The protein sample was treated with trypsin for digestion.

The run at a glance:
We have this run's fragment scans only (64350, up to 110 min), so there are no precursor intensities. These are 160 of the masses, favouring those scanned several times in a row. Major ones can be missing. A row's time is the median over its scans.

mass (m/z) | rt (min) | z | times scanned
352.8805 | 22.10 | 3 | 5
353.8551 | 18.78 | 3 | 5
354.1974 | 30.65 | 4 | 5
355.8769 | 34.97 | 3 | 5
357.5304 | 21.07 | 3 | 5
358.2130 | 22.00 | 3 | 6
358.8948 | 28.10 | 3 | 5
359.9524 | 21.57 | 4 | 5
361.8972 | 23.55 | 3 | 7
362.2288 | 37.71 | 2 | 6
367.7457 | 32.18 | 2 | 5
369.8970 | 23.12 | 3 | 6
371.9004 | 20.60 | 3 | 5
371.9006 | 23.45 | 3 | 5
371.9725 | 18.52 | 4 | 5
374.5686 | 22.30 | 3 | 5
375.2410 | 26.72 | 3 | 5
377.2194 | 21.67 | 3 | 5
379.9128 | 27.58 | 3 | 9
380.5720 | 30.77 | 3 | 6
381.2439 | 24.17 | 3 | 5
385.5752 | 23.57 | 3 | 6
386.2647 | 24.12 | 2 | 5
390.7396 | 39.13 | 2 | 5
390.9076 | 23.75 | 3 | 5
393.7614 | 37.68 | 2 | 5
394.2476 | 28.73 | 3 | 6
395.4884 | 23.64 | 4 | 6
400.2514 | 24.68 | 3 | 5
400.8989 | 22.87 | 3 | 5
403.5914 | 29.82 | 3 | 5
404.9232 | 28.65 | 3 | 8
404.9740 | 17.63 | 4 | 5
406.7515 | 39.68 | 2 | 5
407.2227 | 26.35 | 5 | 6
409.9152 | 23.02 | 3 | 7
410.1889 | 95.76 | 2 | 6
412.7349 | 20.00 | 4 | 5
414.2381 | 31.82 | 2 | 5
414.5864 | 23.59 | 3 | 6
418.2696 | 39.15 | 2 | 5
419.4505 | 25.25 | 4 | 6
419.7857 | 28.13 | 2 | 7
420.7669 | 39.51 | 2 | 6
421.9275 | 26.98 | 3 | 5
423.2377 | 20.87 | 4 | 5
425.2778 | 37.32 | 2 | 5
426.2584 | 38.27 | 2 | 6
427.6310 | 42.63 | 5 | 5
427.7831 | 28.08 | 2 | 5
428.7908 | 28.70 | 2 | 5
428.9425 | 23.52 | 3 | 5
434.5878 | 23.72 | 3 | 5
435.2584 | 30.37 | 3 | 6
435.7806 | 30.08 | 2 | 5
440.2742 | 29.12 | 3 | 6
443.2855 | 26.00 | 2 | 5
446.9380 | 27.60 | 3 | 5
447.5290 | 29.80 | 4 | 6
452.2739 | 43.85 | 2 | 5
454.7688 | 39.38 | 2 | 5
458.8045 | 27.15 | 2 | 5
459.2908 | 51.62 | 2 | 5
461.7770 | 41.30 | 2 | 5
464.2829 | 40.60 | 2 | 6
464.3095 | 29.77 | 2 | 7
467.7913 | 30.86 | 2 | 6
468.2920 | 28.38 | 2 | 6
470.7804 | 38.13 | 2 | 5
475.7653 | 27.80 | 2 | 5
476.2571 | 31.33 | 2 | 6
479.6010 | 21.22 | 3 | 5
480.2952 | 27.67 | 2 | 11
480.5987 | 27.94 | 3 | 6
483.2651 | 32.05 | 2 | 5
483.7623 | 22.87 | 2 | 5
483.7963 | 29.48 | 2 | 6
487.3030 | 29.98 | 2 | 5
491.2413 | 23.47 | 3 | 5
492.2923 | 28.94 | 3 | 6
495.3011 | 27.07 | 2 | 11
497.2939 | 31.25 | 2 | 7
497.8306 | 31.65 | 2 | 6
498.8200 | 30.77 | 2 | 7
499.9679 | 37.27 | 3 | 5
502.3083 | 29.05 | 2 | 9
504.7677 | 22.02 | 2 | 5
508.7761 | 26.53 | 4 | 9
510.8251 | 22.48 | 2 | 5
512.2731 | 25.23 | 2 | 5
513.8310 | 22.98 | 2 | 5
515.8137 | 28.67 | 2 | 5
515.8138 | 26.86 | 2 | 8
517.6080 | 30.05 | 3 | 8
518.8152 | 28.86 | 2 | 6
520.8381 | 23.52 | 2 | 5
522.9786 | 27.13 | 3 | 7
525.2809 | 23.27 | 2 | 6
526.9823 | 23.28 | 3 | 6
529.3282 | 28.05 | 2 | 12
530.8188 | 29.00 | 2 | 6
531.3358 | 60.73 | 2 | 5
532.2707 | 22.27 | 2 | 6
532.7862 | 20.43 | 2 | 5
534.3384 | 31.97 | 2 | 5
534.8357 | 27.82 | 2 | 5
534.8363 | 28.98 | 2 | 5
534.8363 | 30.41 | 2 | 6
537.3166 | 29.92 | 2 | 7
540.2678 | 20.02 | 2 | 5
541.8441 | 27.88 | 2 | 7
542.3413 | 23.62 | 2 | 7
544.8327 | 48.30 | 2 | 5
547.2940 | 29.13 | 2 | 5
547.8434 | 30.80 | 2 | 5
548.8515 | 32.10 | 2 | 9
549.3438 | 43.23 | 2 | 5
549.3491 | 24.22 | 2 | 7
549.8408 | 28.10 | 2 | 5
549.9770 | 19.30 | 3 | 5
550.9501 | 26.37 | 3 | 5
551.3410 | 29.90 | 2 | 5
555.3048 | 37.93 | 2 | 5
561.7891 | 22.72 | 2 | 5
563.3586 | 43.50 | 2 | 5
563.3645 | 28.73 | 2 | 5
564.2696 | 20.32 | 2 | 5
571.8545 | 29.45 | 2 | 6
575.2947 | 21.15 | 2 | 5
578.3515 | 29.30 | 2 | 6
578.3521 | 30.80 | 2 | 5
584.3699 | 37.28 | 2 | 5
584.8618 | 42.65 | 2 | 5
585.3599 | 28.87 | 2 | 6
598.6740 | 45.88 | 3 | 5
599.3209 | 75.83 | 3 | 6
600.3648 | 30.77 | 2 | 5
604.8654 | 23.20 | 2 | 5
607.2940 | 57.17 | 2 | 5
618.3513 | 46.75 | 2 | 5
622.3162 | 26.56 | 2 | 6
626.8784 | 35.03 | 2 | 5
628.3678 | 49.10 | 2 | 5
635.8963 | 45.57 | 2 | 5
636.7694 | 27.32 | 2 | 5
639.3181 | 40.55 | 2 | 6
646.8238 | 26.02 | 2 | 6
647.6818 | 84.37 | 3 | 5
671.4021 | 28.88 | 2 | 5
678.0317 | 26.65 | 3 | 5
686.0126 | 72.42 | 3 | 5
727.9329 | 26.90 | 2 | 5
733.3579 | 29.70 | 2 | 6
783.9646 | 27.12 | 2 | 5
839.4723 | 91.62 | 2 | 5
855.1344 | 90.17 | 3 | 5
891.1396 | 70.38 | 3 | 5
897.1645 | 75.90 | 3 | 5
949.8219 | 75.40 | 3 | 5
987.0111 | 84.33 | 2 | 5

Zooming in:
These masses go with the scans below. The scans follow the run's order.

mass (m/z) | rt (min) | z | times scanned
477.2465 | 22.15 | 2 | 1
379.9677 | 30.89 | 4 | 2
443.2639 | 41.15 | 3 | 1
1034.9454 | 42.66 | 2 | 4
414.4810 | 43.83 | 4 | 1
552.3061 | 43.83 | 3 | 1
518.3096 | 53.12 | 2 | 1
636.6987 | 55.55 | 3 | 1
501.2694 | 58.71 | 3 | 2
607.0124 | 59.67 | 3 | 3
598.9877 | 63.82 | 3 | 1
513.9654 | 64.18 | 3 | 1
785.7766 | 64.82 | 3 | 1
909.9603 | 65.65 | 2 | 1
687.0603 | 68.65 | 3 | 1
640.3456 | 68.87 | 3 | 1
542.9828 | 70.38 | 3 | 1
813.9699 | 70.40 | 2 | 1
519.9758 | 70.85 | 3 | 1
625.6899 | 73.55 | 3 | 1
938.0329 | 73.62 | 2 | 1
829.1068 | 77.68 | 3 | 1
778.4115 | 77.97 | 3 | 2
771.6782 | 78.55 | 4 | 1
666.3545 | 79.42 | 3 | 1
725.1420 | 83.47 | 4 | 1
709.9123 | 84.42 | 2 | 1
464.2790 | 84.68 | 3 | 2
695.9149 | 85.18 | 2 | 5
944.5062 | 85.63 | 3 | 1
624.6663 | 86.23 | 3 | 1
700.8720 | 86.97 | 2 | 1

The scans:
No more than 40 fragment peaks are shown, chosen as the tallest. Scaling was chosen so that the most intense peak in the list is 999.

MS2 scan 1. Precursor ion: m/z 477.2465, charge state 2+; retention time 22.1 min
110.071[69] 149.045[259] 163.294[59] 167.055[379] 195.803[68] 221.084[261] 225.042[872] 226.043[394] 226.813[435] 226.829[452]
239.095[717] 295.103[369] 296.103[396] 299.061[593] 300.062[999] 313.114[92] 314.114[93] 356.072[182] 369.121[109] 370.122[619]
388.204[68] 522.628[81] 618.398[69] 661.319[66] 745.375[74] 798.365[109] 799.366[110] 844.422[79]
What each peak is: none
Ranking: none found

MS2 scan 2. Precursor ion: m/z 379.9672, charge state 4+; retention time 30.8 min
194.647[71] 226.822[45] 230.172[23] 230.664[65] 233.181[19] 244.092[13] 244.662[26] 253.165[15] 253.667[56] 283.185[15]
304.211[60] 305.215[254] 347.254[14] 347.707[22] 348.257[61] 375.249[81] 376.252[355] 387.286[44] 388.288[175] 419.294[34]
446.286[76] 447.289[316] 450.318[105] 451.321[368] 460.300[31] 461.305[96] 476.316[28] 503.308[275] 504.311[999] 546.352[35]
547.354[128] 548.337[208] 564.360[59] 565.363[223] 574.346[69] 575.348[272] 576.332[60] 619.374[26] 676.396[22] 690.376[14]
What each peak is: 451.321 = y1, 305.215 = whole tag, 565.363 = b2, 548.337 = y2-17, 547.354 = b2-18, 347.707 = y3(2+), 676.396 = b3-18, 283.185 = y2(2+)
Ranking: {"(+304.21)-IFEEENK(+304.21)": "moderate"}

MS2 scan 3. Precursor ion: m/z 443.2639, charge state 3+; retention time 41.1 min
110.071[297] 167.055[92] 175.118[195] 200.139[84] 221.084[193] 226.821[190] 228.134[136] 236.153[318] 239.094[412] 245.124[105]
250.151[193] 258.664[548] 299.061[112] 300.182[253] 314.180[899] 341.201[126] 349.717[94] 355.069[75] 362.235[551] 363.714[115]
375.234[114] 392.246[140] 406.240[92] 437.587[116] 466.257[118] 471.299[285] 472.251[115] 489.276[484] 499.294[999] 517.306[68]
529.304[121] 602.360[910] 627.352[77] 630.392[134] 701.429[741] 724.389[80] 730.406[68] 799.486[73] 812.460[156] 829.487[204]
What each peak is: 499.294 = b2, 602.360 = y5, 314.180 = b3(2+), 701.429 = y6, 362.235 = b1, 489.276 = y4, 110.071 = immonium H, 471.299 = a2, 829.487 = y7, 175.118 = y1, 250.151 = b2(2+), 812.460 = y7-17, 228.134 = int. QV, 437.587 = prec-17(3+), 472.251 = y4-17, 363.714 = b4(2+), 375.234 = y3, 245.124 = y2-17, 406.240 = y7-18(2+), 200.139 = int. QV-28, 627.352 = b3
Ranking: {"(+304.21)-GHQVINLSR": "very strong"}

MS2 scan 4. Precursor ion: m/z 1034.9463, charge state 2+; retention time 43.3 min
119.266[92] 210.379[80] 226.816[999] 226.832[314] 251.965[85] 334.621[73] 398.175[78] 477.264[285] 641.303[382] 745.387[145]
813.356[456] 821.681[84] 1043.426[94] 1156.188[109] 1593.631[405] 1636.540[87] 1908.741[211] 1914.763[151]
What each peak is: none
Ranking: not identified

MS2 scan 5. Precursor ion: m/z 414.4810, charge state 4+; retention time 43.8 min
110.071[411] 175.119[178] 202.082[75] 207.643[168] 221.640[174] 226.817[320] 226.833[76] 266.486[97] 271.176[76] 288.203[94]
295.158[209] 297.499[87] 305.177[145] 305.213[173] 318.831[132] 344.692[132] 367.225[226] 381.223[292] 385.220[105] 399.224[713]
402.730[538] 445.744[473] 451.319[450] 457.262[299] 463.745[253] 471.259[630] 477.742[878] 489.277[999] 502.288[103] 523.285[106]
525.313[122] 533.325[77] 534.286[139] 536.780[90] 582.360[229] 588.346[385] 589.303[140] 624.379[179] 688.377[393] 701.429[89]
What each peak is: 489.277 = y4, 477.742 = b5(2+), 110.071 = immonium H, 688.377 = b3, 588.346 = y5, 295.158 = b2(2+), 624.379 = b3-64, 175.119 = y1, 221.640 = b1(2+), 305.213 = whole tag, 589.303 = b2, 534.286 = b6(2+), 318.831 = b5(3+), 344.692 = b3(2+), 525.313 = b2-64, 385.220 = y3-17, 288.203 = y2, 701.429 = y6, 271.176 = y2-17, 202.082 = int. SN
Ranking: {"(+304.21)-HM(+15.99)VHELVSNLR": "very strong"}

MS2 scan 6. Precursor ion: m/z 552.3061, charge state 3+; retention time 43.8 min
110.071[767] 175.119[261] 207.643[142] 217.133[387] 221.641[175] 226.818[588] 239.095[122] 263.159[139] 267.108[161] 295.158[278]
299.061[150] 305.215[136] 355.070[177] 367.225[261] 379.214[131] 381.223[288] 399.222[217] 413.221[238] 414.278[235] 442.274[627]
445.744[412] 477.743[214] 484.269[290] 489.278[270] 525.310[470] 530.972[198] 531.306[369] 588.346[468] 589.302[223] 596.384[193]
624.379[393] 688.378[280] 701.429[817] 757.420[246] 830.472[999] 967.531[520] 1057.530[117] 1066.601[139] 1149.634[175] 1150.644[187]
The same neutral mass as scan 5, at another charge and at about the same time. Shared peaks include scan 5's b2, b2(2+), b3, b5(2+), y1, y4, y5 and y6.
What each peak is: 830.472 = y7, 701.429 = y6, 110.071 = immonium H, 442.274 = b1, 967.531 = y8, 525.310 = b2-64, 588.346 = y5, 624.379 = b3-64, 531.306 = prec-64(3+) isotope, 484.269 = y8(2+), 688.378 = b3, 295.158 = b2(2+), 489.278 = y4, 175.119 = y1, 413.221 = b4(2+), 414.278 = a1, 589.302 = b2, 477.743 = b5(2+), 530.972 = prec-64(3+), 1150.644 = y10-64 isotope, 221.641 = b1(2+), 1149.634 = y10-64, 267.108 = int. HE, 1066.601 = y9, 305.215 = whole tag
Ranking: {"(+304.21)-HM(+15.99)VHELVSNLR": "very strong"}

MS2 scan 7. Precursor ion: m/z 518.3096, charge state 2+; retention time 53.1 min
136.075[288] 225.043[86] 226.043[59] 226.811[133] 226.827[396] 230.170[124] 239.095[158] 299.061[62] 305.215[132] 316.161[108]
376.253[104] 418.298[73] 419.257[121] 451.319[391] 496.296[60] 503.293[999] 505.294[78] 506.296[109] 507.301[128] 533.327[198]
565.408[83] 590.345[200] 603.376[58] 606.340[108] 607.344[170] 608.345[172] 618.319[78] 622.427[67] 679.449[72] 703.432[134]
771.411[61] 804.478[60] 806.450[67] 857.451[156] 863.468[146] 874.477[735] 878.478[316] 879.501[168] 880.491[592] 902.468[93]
What each peak is: 503.293 = y5, 590.345 = b3, 533.327 = b2, 703.432 = b4, 305.215 = whole tag, 316.161 = y3-17, 618.319 = y6, 418.298 = b1, 804.478 = b5
Ranking: {"(+304.21)-LN(+0.98)GLTGR": "very strong"}

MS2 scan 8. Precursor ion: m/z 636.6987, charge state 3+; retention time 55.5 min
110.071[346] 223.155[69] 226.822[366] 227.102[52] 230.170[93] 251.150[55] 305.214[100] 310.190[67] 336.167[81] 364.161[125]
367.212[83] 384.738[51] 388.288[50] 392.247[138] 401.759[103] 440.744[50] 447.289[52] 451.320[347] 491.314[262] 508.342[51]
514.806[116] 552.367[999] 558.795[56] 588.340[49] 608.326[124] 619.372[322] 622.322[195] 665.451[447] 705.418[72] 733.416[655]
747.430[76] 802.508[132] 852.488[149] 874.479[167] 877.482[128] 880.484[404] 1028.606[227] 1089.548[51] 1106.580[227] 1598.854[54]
What each peak is: 552.367 = y2, 733.416 = b4, 665.451 = y3, 880.484 = b5, 451.320 = y1, 110.071 = immonium H, 619.372 = b3, 491.314 = b2, 1028.606 = y6, 1106.580 = b7, 622.322 = b8(2+), 852.488 = a5, 392.247 = b1, 802.508 = y4, 364.161 = int. PEH, 514.806 = y6(2+), 401.759 = y4(2+), 305.214 = whole tag, 705.418 = a4, 223.155 = int. HI-28, 251.150 = int. HI, 227.102 = int. PE, 1089.548 = b7-17, 588.340 = y7(2+)
Ranking: {"(+304.21)-SVQNFPEHITK(+304.21)": "very strong"}

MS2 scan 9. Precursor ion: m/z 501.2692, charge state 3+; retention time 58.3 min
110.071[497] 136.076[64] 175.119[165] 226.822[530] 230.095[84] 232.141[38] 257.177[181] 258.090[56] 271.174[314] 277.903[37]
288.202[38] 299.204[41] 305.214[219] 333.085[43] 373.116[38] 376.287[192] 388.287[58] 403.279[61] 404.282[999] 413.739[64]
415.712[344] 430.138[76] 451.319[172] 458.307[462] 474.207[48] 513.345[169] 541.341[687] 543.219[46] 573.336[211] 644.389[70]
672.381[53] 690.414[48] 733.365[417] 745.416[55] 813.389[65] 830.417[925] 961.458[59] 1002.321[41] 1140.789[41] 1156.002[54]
What each peak is: 404.282 = b1, 830.417 = y7, 541.341 = b2, 110.071 = immonium H, 458.307 = y4, 733.365 = y6, 415.712 = y7(2+), 271.174 = b2(2+), 305.214 = whole tag, 573.336 = y5, 376.287 = a1, 513.345 = a2, 175.119 = y1, 230.095 = int. PC(+57.02)-28, 430.138 = int. PC(+57.02)N(+0.98)G, 644.389 = a3, 813.389 = y7-17, 961.458 = y8, 258.090 = int. PC(+57.02), 672.381 = b3, 543.219 = int. PC(+57.02)N(+0.98)GI, 333.085 = int. C(+57.02)N(+0.98)G, 288.202 = y2, 373.116 = int. PC(+57.02)N(+0.98)
Ranking: {"(+304.21)-VHMPC(+57.02)N(+0.98)GILR": "very strong"}

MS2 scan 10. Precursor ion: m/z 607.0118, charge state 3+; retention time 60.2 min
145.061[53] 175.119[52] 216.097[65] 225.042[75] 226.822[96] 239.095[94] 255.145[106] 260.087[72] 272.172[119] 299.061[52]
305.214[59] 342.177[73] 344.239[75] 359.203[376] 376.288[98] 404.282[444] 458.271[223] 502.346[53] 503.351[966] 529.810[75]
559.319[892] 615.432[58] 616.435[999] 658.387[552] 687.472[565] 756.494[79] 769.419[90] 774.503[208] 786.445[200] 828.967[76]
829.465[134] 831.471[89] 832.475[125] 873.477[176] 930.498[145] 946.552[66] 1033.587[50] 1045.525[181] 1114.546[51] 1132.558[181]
What each peak is: 559.319 = y5, 658.387 = y6, 786.445 = y7, 873.477 = y8, 769.419 = y7-17, 946.552 = b6, 305.214 = whole tag, 175.119 = y1, 1033.587 = b7
Ranking: {"(+304.21)-RGNTGRSQVAEALR": "strong"}

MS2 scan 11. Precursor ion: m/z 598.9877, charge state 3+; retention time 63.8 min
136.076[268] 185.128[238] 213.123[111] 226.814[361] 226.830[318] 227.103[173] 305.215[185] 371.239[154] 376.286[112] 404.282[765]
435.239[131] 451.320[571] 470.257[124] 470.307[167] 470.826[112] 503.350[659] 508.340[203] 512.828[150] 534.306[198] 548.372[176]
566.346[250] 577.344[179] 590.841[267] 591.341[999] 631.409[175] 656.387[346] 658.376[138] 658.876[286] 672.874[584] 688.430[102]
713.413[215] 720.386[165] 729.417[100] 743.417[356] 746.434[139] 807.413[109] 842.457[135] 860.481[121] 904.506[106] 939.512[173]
What each peak is: 404.282 = b1, 503.350 = b2, 743.417 = y6-64, 656.387 = y5-64, 534.306 = y4, 305.215 = whole tag, 631.409 = b3, 470.307 = y4-64, 720.386 = y5, 371.239 = y3-64, 746.434 = b4, 435.239 = y3, 860.481 = b5, 376.286 = a1, 807.413 = y6
Ranking: {"(+304.21)-VVQDNQSWVLM(+15.99)R": "very strong"}

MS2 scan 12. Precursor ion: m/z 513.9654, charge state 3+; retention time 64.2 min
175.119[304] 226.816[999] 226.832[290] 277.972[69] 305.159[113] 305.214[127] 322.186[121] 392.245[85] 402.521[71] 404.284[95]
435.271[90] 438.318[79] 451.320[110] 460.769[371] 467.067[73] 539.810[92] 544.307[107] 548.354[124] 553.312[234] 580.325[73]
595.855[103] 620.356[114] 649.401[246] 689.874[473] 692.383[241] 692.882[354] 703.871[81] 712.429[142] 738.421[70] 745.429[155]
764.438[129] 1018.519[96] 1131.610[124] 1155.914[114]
What each peak is: 460.769 = y7(2+), 175.119 = y1, 649.401 = y5, 553.312 = b7(2+), 305.214 = whole tag, 548.354 = y4, 1131.610 = y9-17, 322.186 = y2, 620.356 = b3, 305.159 = y2-17, 544.307 = b7-18(2+), 435.271 = y3, 392.245 = b1
Ranking: {"(+304.21)-SLDRDTLIFR": "very strong"}

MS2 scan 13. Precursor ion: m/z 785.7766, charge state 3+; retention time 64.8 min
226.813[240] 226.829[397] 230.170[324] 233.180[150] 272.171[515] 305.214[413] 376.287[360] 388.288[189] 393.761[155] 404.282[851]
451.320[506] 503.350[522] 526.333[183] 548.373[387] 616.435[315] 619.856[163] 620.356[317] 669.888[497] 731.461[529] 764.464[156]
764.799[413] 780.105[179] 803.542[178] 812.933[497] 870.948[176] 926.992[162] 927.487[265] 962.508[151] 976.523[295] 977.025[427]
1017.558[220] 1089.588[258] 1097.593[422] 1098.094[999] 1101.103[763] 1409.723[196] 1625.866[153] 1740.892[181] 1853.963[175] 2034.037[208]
What each peak is: 404.282 = b1, 731.461 = b4, 503.350 = b2, 451.320 = y1, 669.888 = y9(2+), 812.933 = y12(2+), 977.025 = y15(2+) isotope, 305.214 = whole tag, 376.287 = a1, 616.435 = b3, 976.523 = y15(2+), 927.487 = y14(2+) isotope, 1017.558 = b7, 526.333 = y6(2+), 780.105 = prec-17(3+), 803.542 = y4, 926.992 = y14(2+), 393.761 = y4-17(2+)
Ranking: {"(+304.21)-VVIDGNDTGEFTPVRK(+304.21)": "very strong"}

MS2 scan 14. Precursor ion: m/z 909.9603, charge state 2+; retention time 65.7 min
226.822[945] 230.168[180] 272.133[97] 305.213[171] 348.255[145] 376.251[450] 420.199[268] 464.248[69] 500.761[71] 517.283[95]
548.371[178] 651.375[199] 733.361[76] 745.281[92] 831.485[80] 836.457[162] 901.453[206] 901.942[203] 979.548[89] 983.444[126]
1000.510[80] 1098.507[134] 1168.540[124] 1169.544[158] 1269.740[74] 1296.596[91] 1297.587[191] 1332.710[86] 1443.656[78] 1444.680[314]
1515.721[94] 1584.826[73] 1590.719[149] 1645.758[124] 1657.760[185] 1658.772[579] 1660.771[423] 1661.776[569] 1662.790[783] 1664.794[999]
What each peak is: 376.251 = b1, 420.199 = y3, 901.453 = prec-17(2+), 651.375 = b3, 305.213 = whole tag, 836.457 = b5, 1169.544 = y10 isotope, 348.255 = a1, 983.444 = y8, 1168.540 = y10, 272.133 = y2-17, 1296.596 = y11, 1443.656 = y12, 733.361 = y6
Ranking: {"(+304.21)-AFQANYSALEMNR": "moderate", "(+304.21)-AFQANYSAIEMNR": "very weak"}

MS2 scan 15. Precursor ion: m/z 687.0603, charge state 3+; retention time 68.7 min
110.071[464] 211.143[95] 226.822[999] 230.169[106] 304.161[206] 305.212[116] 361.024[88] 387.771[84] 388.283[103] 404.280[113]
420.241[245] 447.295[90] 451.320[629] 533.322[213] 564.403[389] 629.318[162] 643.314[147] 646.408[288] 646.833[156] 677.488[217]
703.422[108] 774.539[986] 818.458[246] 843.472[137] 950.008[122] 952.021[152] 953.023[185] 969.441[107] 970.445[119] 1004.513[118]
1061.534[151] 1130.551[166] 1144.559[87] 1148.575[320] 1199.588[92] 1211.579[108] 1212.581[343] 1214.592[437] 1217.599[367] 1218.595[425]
What each peak is: 774.539 = y4, 451.320 = y1, 110.071 = immonium H, 564.403 = y2, 1148.575 = b9, 646.408 = b3, 818.458 = b5, 420.241 = b1, 677.488 = y3, 533.322 = b2, 1130.551 = b9-18, 1061.534 = b8, 643.314 = b10(2+), 1004.513 = b7, 305.212 = whole tag, 703.422 = b4, 211.143 = int. PL, 387.771 = y4(2+)
Ranking: {"(+304.21)-DLLGDGEGSHPLLK(+304.21)": "very strong"}

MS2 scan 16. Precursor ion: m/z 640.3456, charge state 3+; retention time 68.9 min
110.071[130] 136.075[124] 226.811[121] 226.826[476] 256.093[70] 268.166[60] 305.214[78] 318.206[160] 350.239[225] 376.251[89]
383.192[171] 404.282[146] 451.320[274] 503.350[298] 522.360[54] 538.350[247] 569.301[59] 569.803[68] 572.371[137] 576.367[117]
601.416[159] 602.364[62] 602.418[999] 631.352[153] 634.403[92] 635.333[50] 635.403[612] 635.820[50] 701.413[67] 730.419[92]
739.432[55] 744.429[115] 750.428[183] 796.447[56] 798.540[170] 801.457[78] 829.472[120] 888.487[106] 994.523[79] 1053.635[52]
What each peak is: 631.352 = y6, 136.075 = immonium Y, 576.367 = b3, 744.429 = y7, 994.523 = y9, 305.214 = whole tag, 796.447 = b5, 739.432 = b4
Ranking: {"(+304.21)-TIGYGESYINATGLR": "strong"}
Another precursor seems to contribute: (+304.21)-VVVPVADSVDPSK(+304.21) [z=3] - 451.320 = y1, 503.350 = b2, 538.350 = y2, 602.418 = b3, 635.403 = y3, 750.428 = y4, 798.540 = b5

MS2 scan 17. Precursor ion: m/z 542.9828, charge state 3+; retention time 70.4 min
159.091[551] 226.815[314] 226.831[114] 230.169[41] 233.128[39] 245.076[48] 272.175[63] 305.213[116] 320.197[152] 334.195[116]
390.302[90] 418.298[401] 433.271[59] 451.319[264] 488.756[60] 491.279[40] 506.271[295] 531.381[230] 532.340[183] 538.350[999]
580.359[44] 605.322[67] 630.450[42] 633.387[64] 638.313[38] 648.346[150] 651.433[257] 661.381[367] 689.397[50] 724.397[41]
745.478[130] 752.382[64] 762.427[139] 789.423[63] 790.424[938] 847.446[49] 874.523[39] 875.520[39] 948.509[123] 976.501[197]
What each peak is: 538.350 = y2, 790.424 = b4, 159.091 = immonium W, 418.298 = b1, 661.381 = b3, 451.319 = y1, 651.433 = y3, 976.501 = b5, 532.340 = b2, 762.427 = a4, 948.509 = a5, 305.213 = whole tag, 390.302 = a1, 605.322 = y7(2+), 633.387 = a3
Ranking: {"(+304.21)-LNEEWISK(+304.21)": "very strong"}
Another precursor seems to contribute: (+304.21)-ILVDENMPYAR [z=3] - 506.271 = y4, 531.381 = b2, 630.450 = b3, 745.478 = b4, 874.523 = b5

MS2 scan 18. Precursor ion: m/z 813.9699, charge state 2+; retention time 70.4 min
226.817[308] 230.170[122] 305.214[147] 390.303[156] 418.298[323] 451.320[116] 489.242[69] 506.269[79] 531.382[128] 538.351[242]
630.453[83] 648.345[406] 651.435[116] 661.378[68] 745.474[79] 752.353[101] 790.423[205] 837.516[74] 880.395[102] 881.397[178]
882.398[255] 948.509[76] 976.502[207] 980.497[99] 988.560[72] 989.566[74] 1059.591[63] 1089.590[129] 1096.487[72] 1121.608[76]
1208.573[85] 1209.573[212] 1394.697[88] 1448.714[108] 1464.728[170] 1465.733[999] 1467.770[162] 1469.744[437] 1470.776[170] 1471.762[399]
The same neutral mass as scan 17, at another charge and at about the same time. Recurring here: that scan's b1, b3, b4, b5, y1, y2 and y3.
What each peak is: 418.298 = b1, 538.351 = y2, 976.502 = b5, 790.423 = b4, 390.303 = a1, 305.214 = whole tag, 1089.590 = b6, 651.435 = y3, 451.320 = y1, 948.509 = a5, 837.516 = y4, 661.378 = b3
Ranking: {"(+304.21)-LNEEWISK(+304.21)": "very strong"}
Another precursor seems to contribute: (+304.21)-ILVDENMPYAR [z=2] - 506.269 = y4, 531.382 = b2, 630.453 = b3, 745.474 = b4, 880.395 = y7, 988.560 = b6

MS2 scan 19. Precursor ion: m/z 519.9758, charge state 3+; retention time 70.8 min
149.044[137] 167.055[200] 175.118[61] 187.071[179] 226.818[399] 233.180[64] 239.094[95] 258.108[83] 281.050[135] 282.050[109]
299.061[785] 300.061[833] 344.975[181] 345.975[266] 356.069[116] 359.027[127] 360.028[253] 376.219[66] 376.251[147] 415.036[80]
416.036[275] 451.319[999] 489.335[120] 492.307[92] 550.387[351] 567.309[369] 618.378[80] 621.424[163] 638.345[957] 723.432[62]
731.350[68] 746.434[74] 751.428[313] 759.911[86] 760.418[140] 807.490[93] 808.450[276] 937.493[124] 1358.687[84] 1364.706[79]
What each peak is: 451.319 = y1, 638.345 = b3, 567.309 = b2, 550.387 = y2, 751.428 = b4, 808.450 = b5, 621.424 = y3, 937.493 = b6, 807.490 = y5, 258.108 = int. GEA, 723.432 = a4
Ranking: {"(+304.21)-FN(+0.98)AIGEAVK(+304.21)": "very strong"}

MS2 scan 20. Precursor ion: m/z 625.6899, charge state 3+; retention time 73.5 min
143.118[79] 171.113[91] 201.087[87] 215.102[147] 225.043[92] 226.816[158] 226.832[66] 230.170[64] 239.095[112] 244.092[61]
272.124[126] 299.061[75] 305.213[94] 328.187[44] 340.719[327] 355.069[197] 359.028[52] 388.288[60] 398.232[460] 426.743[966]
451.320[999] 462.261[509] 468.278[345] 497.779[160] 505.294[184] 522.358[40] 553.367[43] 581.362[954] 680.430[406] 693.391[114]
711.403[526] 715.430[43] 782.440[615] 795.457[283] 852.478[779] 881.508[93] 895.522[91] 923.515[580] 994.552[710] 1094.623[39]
What each peak is: 451.320 = y1, 581.362 = b2, 852.478 = b5, 994.552 = b7, 782.440 = y4, 923.515 = b6, 711.403 = y3, 680.430 = b3, 468.278 = b1, 795.457 = b4, 215.102 = int. VD, 272.124 = int. VDG, 693.391 = y3-18, 305.213 = whole tag, 881.508 = y5, 171.113 = int. AV, 895.522 = a6, 201.087 = int. AE, 143.118 = int. AV-28, 244.092 = int. DGA, 328.187 = int. IVD, 553.367 = a2
Ranking: {"(+304.21)-YIVDGAAVAEMK(+304.21)": "very strong"}

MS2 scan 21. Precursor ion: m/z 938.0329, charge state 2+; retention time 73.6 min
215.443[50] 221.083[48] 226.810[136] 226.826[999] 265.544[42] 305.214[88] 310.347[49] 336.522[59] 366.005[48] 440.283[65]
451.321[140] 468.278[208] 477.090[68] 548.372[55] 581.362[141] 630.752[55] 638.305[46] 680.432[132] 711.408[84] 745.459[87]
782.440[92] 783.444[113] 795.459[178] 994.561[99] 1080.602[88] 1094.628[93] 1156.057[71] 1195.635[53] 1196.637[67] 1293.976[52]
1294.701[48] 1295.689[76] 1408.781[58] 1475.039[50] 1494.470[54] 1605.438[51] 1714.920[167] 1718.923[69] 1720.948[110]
Same neutral mass as scan 20, in a different charge state and at about the same time. Recurring here: that scan's b1, b2, b3, b4, b7, y1, y3 and y4.
What each peak is: 468.278 = b1, 795.459 = b4, 581.362 = b2, 451.321 = y1, 680.432 = b3, 994.561 = b7, 782.440 = y4, 1080.602 = y8, 305.214 = whole tag, 711.408 = y3, 1196.637 = y9 isotope, 440.283 = a1, 1195.635 = y9, 1294.701 = y10
Ranking: {"(+304.21)-YIVDGAAVAEMK(+304.21)": "very strong"}

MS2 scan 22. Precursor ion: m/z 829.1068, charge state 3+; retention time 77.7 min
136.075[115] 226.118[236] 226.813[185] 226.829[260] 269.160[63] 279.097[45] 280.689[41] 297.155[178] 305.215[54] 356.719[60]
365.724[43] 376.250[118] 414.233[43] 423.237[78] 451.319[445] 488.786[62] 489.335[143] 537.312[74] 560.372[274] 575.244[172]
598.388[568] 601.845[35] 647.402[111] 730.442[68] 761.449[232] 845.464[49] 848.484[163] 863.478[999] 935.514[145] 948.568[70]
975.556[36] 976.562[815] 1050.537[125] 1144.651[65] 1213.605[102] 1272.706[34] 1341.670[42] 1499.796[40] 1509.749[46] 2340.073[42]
What each peak is: 863.478 = b6, 976.562 = b7, 598.388 = y2, 451.319 = y1, 560.372 = b3, 226.118 = int. PAG, 761.449 = y3, 297.155 = int. PAGA, 575.244 = int. PAGAYD, 848.484 = y4, 935.514 = y5, 489.335 = b2, 1050.537 = y6, 376.250 = b1, 136.075 = immonium Y, 647.402 = b4, 1213.605 = y7, 948.568 = a7, 730.442 = b5-18, 1144.651 = b9, 305.215 = whole tag, 845.464 = b6-18, 1509.749 = y11, 279.097 = int. YD, 1341.670 = y9, 1272.706 = b11
Ranking: {"(+304.21)-ALASTDLPAGAYDSSYFK(+304.21)": "very strong"}

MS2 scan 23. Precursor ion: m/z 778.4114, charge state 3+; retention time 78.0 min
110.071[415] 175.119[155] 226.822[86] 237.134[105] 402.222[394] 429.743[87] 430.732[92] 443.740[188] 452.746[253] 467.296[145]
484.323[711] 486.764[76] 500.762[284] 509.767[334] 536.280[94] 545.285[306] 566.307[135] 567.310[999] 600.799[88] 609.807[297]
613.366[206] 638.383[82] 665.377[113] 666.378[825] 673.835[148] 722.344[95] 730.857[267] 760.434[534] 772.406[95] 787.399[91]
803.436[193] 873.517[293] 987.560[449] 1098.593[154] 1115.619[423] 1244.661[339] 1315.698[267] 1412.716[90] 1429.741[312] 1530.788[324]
What each peak is: 567.310 = b2, 666.378 = b3, 484.323 = y4, 760.434 = y6, 987.560 = y8, 1115.619 = y9, 110.071 = immonium H, 402.222 = b4(2+), 1244.661 = y10, 509.767 = b6(2+), 1530.788 = y13, 1429.741 = y12, 545.285 = b7(2+), 609.807 = b8(2+), 873.517 = y7, 500.762 = b6-18(2+), 1315.698 = y11, 730.857 = b10(2+), 452.746 = b5(2+), 613.366 = y5, 803.436 = b4, 443.740 = b5-18(2+), 175.119 = y1, 1098.593 = y9-17, 673.835 = b9(2+), 467.296 = y4-17, 237.134 = int. VH, 772.406 = prec-18(3+), 722.344 = b10-17(2+), 536.280 = b7-18(2+), 787.399 = b11(2+), 1412.716 = y12-17, 600.799 = b8-18(2+), 638.383 = a3
Ranking: {"(+304.21)-FDVHTNAEQNLFEPIVR": "very strong"}

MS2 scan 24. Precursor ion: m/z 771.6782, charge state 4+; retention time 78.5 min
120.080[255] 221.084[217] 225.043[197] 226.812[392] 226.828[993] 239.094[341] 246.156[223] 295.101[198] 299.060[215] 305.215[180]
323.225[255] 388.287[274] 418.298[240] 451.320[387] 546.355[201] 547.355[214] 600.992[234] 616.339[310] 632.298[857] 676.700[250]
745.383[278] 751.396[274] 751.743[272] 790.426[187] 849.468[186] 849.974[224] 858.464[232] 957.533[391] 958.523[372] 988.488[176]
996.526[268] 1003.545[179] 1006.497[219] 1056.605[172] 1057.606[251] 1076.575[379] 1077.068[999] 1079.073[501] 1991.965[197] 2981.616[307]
What each peak is: 632.298 = y6, 957.533 = y9, 745.383 = y7, 120.080 = immonium F, 418.298 = b1, 858.464 = y8, 1006.497 = b6, 546.355 = b2, 790.426 = b4, 305.215 = whole tag, 988.488 = b6-18, 1056.605 = y10
Ranking: {"(+304.21)-LQEDESFTNK(+304.21)NIVVILPSSGER": "strong"}

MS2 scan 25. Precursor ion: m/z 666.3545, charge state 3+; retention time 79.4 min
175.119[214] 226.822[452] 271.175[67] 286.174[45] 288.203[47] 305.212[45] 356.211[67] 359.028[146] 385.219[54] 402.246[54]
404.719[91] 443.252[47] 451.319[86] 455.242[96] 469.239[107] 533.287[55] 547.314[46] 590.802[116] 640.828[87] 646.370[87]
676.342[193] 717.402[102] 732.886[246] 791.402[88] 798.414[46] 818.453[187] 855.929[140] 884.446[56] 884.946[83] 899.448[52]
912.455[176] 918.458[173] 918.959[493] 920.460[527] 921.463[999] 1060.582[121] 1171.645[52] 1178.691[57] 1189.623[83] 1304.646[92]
What each peak is: 732.886 = b10(2+), 175.119 = y1, 676.342 = b9(2+), 818.453 = y7, 1060.582 = y9, 469.239 = b5(2+), 717.402 = y6, 1304.646 = y11, 404.719 = b4(2+), 791.402 = b4-17, 640.828 = b8(2+), 646.370 = y5, 1189.623 = y10, 271.175 = y2-17, 533.287 = y4, 402.246 = y3, 385.219 = y3-17, 288.203 = y2, 798.414 = b11(2+), 305.212 = whole tag, 286.174 = int. TAL
Ranking: {"(+304.21)-MTRDEIETALMNIR": "very strong"}

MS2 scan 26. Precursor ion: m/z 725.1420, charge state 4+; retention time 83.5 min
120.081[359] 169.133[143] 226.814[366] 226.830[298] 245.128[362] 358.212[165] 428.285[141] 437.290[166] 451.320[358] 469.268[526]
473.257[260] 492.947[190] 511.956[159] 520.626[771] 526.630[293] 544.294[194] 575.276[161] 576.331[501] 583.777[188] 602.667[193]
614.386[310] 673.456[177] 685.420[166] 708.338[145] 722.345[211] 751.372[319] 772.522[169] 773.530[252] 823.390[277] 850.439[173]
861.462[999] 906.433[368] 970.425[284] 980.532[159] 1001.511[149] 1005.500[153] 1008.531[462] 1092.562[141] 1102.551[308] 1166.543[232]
What each peak is: 469.268 = b7(3+), 120.081 = immonium F, 751.372 = y6, 526.630 = b9(3+), 473.257 = y8-18(2+), 602.667 = b11(3+), 492.947 = b8(3+), 850.439 = y7, 1092.562 = y9
Ranking: {"(+304.21)-LK(+304.21)TSHDDATVEELVEFVNSR": "strong"}
Another precursor seems to contribute: (+304.21)-GVDLGDFPVM(+15.99)TFAEAER [z=3] - 575.276 = y5, 576.331 = b3, 722.345 = y6, 823.390 = y7, 861.462 = b6, 970.425 = y8, 1008.531 = b7, 1166.543 = y10

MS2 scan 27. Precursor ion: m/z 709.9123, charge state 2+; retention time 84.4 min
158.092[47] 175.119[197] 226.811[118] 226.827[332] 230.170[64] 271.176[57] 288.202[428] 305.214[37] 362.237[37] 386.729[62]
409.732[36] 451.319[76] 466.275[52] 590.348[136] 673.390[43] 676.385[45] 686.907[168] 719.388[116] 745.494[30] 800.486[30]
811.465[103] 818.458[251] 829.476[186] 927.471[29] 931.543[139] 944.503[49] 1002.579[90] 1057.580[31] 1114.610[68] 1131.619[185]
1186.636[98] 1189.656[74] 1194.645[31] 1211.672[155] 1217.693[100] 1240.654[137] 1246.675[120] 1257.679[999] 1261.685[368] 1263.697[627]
What each peak is: 288.202 = y2, 818.458 = b5, 175.119 = y1, 829.476 = y7, 1131.619 = b8, 931.543 = b6, 590.348 = b3, 719.388 = b4, 811.465 = y7-18, 1002.579 = b7, 271.176 = y2-17, 944.503 = y8, 158.092 = y1-17, 362.237 = b1, 305.214 = whole tag, 1057.580 = y9, 927.471 = y8-17
Ranking: {"(+304.21)-GIDT(+27.99)VLAELR": "strong"}

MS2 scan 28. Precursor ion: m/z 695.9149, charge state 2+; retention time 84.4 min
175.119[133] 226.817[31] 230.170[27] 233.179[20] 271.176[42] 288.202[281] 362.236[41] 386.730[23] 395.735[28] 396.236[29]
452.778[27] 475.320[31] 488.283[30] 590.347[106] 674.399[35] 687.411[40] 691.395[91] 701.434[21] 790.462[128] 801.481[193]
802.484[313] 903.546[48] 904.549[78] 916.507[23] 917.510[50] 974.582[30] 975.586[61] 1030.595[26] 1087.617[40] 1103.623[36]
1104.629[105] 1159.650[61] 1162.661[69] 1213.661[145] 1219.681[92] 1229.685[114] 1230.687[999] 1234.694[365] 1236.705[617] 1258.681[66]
Against scan 27, the neutral mass is about 27.99 Da lighter. The peaks in common include that scan's b1, b3, y1 and y2. Moved by the same mass: scan 27's b4 to 691.395, b5 to 790.462, b6 to 903.546, b7 to 974.582, b8 to 1103.623.
What each peak is: 288.202 = y2, 801.481 = y7, 175.119 = y1, 790.462 = b5, 590.347 = b3, 691.395 = b4, 903.546 = b6, 271.176 = y2-17, 362.236 = b1, 1103.623 = b8, 475.320 = b2, 974.582 = b7, 488.283 = y4, 916.507 = y8
Ranking: {"(+304.21)-GIDTVLAELR": "very strong"}

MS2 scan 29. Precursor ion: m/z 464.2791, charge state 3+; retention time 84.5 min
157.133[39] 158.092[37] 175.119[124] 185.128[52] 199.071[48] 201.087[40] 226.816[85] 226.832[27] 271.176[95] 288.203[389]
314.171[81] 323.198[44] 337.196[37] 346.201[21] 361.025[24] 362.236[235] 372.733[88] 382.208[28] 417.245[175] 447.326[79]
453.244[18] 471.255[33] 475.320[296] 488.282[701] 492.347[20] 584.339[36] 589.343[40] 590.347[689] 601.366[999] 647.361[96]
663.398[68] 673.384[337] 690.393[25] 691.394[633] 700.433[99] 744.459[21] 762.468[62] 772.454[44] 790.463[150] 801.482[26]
Same neutral mass as scan 28, at another charge and at about the same time. The peaks in common include scan 28's b2, b3, b4, b5, y1, y2, y4 and y7.
What each peak is: 601.366 = y5, 488.282 = y4, 590.347 = b3, 691.394 = b4, 288.203 = y2, 673.384 = b4-18, 475.320 = b2, 362.236 = b1, 417.245 = y3, 790.463 = b5, 175.119 = y1, 700.433 = y6, 271.176 = y2-17, 314.171 = int. LAE, 447.326 = a2, 663.398 = a4, 762.468 = a5, 185.128 = int. LA, 772.454 = b5-18, 201.087 = int. AE, 157.133 = int. LA-28, 158.092 = y1-17, 584.339 = y5-17, 471.255 = y4-17, 801.482 = y7
Ranking: {"(+304.21)-GIDTVLAELR": "very strong"}

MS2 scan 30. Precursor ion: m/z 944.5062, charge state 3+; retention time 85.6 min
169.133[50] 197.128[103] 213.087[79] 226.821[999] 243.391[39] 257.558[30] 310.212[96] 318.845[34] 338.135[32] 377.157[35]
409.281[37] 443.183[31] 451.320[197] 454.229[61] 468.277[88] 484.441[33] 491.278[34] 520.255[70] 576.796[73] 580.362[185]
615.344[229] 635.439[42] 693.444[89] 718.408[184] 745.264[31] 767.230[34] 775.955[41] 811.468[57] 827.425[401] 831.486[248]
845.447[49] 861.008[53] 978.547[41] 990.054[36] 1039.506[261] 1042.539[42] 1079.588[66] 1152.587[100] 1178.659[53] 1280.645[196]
What each peak is: 827.425 = b4, 1039.506 = b6, 615.344 = b2, 451.320 = y1, 1280.645 = b8, 580.362 = y2, 1152.587 = b7, 310.212 = int. PVI, 693.444 = y3, 468.277 = b1, 1079.588 = y7-64, 454.229 = int. PDLQ, 1178.659 = y8-64, 1042.539 = y6, 978.547 = y6-64, 409.281 = int. PVIV
Ranking: {"(+304.21)-YFPDPDLQPVIVTDSM(+15.99)IEK(+304.21)": "very strong"}

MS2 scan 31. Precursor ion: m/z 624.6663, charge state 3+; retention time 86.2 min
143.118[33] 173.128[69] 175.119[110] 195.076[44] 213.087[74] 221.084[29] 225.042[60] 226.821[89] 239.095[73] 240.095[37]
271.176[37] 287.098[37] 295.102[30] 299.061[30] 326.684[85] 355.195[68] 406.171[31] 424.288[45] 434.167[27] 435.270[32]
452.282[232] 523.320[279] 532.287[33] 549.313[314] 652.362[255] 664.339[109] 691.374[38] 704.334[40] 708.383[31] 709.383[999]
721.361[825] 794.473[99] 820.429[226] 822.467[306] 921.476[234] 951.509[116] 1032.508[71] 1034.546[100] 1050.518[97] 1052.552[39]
What each peak is: 709.383 = b4, 721.361 = y6, 549.313 = y4, 822.467 = b5, 523.320 = b2, 652.362 = b3, 921.476 = y8, 452.282 = b1, 820.429 = y7, 951.509 = b6, 175.119 = y1, 664.339 = y5, 1034.546 = b7-18, 794.473 = a5, 1050.518 = y9, 1032.508 = y9-18, 424.288 = a1, 704.334 = y6-17, 1052.552 = b7, 691.374 = b4-18, 271.176 = y2-17, 287.098 = int. GDN, 532.287 = y4-17, 435.270 = y3, 434.167 = int. GDNF
Ranking: {"(+304.21)-FAEGLETVGDNFLR": "very strong"}

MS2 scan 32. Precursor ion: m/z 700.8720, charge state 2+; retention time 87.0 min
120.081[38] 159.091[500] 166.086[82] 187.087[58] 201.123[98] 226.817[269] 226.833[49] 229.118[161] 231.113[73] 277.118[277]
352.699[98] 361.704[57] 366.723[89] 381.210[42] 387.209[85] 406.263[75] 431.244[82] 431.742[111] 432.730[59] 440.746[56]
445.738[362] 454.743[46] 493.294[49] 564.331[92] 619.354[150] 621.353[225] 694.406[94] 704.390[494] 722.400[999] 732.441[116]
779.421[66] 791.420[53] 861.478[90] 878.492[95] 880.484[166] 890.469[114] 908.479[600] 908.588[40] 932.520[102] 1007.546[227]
What each peak is: 722.400 = b5, 908.479 = b6, 159.091 = immonium W, 704.390 = b5-18, 277.118 = y2-18, 1007.546 = b7, 621.353 = b4, 880.484 = a6, 229.118 = int. VE, 890.469 = b6-18, 201.123 = int. VE-28, 694.406 = a5, 564.331 = b3, 166.086 = y1, 406.263 = b1, 493.294 = b2, 120.081 = immonium F
Ranking: {"(+304.21)-TSAGTWVVEF": "very strong"}

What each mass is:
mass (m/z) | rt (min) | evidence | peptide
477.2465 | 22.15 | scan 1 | unlabelled
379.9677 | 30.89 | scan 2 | (+304.21)-IFEEENK(+304.21) (uncertain)
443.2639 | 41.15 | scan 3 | (+304.21)-GHQVINLSR
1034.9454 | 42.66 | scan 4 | unlabelled
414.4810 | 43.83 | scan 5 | (+304.21)-HM(+15.99)VHELVSNLR
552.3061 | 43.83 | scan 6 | (+304.21)-HM(+15.99)VHELVSNLR
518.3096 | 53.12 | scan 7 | (+304.21)-LN(+0.98)GLTGR
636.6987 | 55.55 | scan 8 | (+304.21)-SVQNFPEHITK(+304.21)
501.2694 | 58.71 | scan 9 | (+304.21)-VHMPC(+57.02)N(+0.98)GILR
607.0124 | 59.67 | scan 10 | (+304.21)-RGNTGRSQVAEALR
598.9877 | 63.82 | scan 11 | (+304.21)-VVQDNQSWVLM(+15.99)R
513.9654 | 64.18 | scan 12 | (+304.21)-SLDRDTLIFR
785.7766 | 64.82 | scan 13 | (+304.21)-VVIDGNDTGEFTPVRK(+304.21)
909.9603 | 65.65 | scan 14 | (+304.21)-AFQANYSALEMNR (I or L uncertain)
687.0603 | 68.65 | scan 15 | (+304.21)-DLLGDGEGSHPLLK(+304.21)
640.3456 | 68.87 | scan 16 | (+304.21)-TIGYGESYINATGLR
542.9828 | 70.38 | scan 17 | (+304.21)-LNEEWISK(+304.21)
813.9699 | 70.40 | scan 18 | (+304.21)-LNEEWISK(+304.21)
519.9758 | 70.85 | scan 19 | (+304.21)-FN(+0.98)AIGEAVK(+304.21)
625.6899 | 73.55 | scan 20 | (+304.21)-YIVDGAAVAEMK(+304.21)
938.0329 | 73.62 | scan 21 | (+304.21)-YIVDGAAVAEMK(+304.21)
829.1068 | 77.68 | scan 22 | (+304.21)-ALASTDLPAGAYDSSYFK(+304.21)
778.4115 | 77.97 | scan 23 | (+304.21)-FDVHTNAEQNLFEPIVR
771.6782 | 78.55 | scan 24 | (+304.21)-LQEDESFTNK(+304.21)NIVVILPSSGER
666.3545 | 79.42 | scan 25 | (+304.21)-MTRDEIETALMNIR
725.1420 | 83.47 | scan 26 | (+304.21)-LK(+304.21)TSHDDATVEELVEFVNSR
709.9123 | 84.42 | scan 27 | (+304.21)-GIDT(+27.99)VLAELR
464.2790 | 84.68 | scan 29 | (+304.21)-GIDTVLAELR
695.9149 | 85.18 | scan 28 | (+304.21)-GIDTVLAELR
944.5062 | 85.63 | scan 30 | (+304.21)-YFPDPDLQPVIVTDSM(+15.99)IEK(+304.21)
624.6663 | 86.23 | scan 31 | (+304.21)-FAEGLETVGDNFLR
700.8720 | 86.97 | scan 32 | (+304.21)-TSAGTWVVEF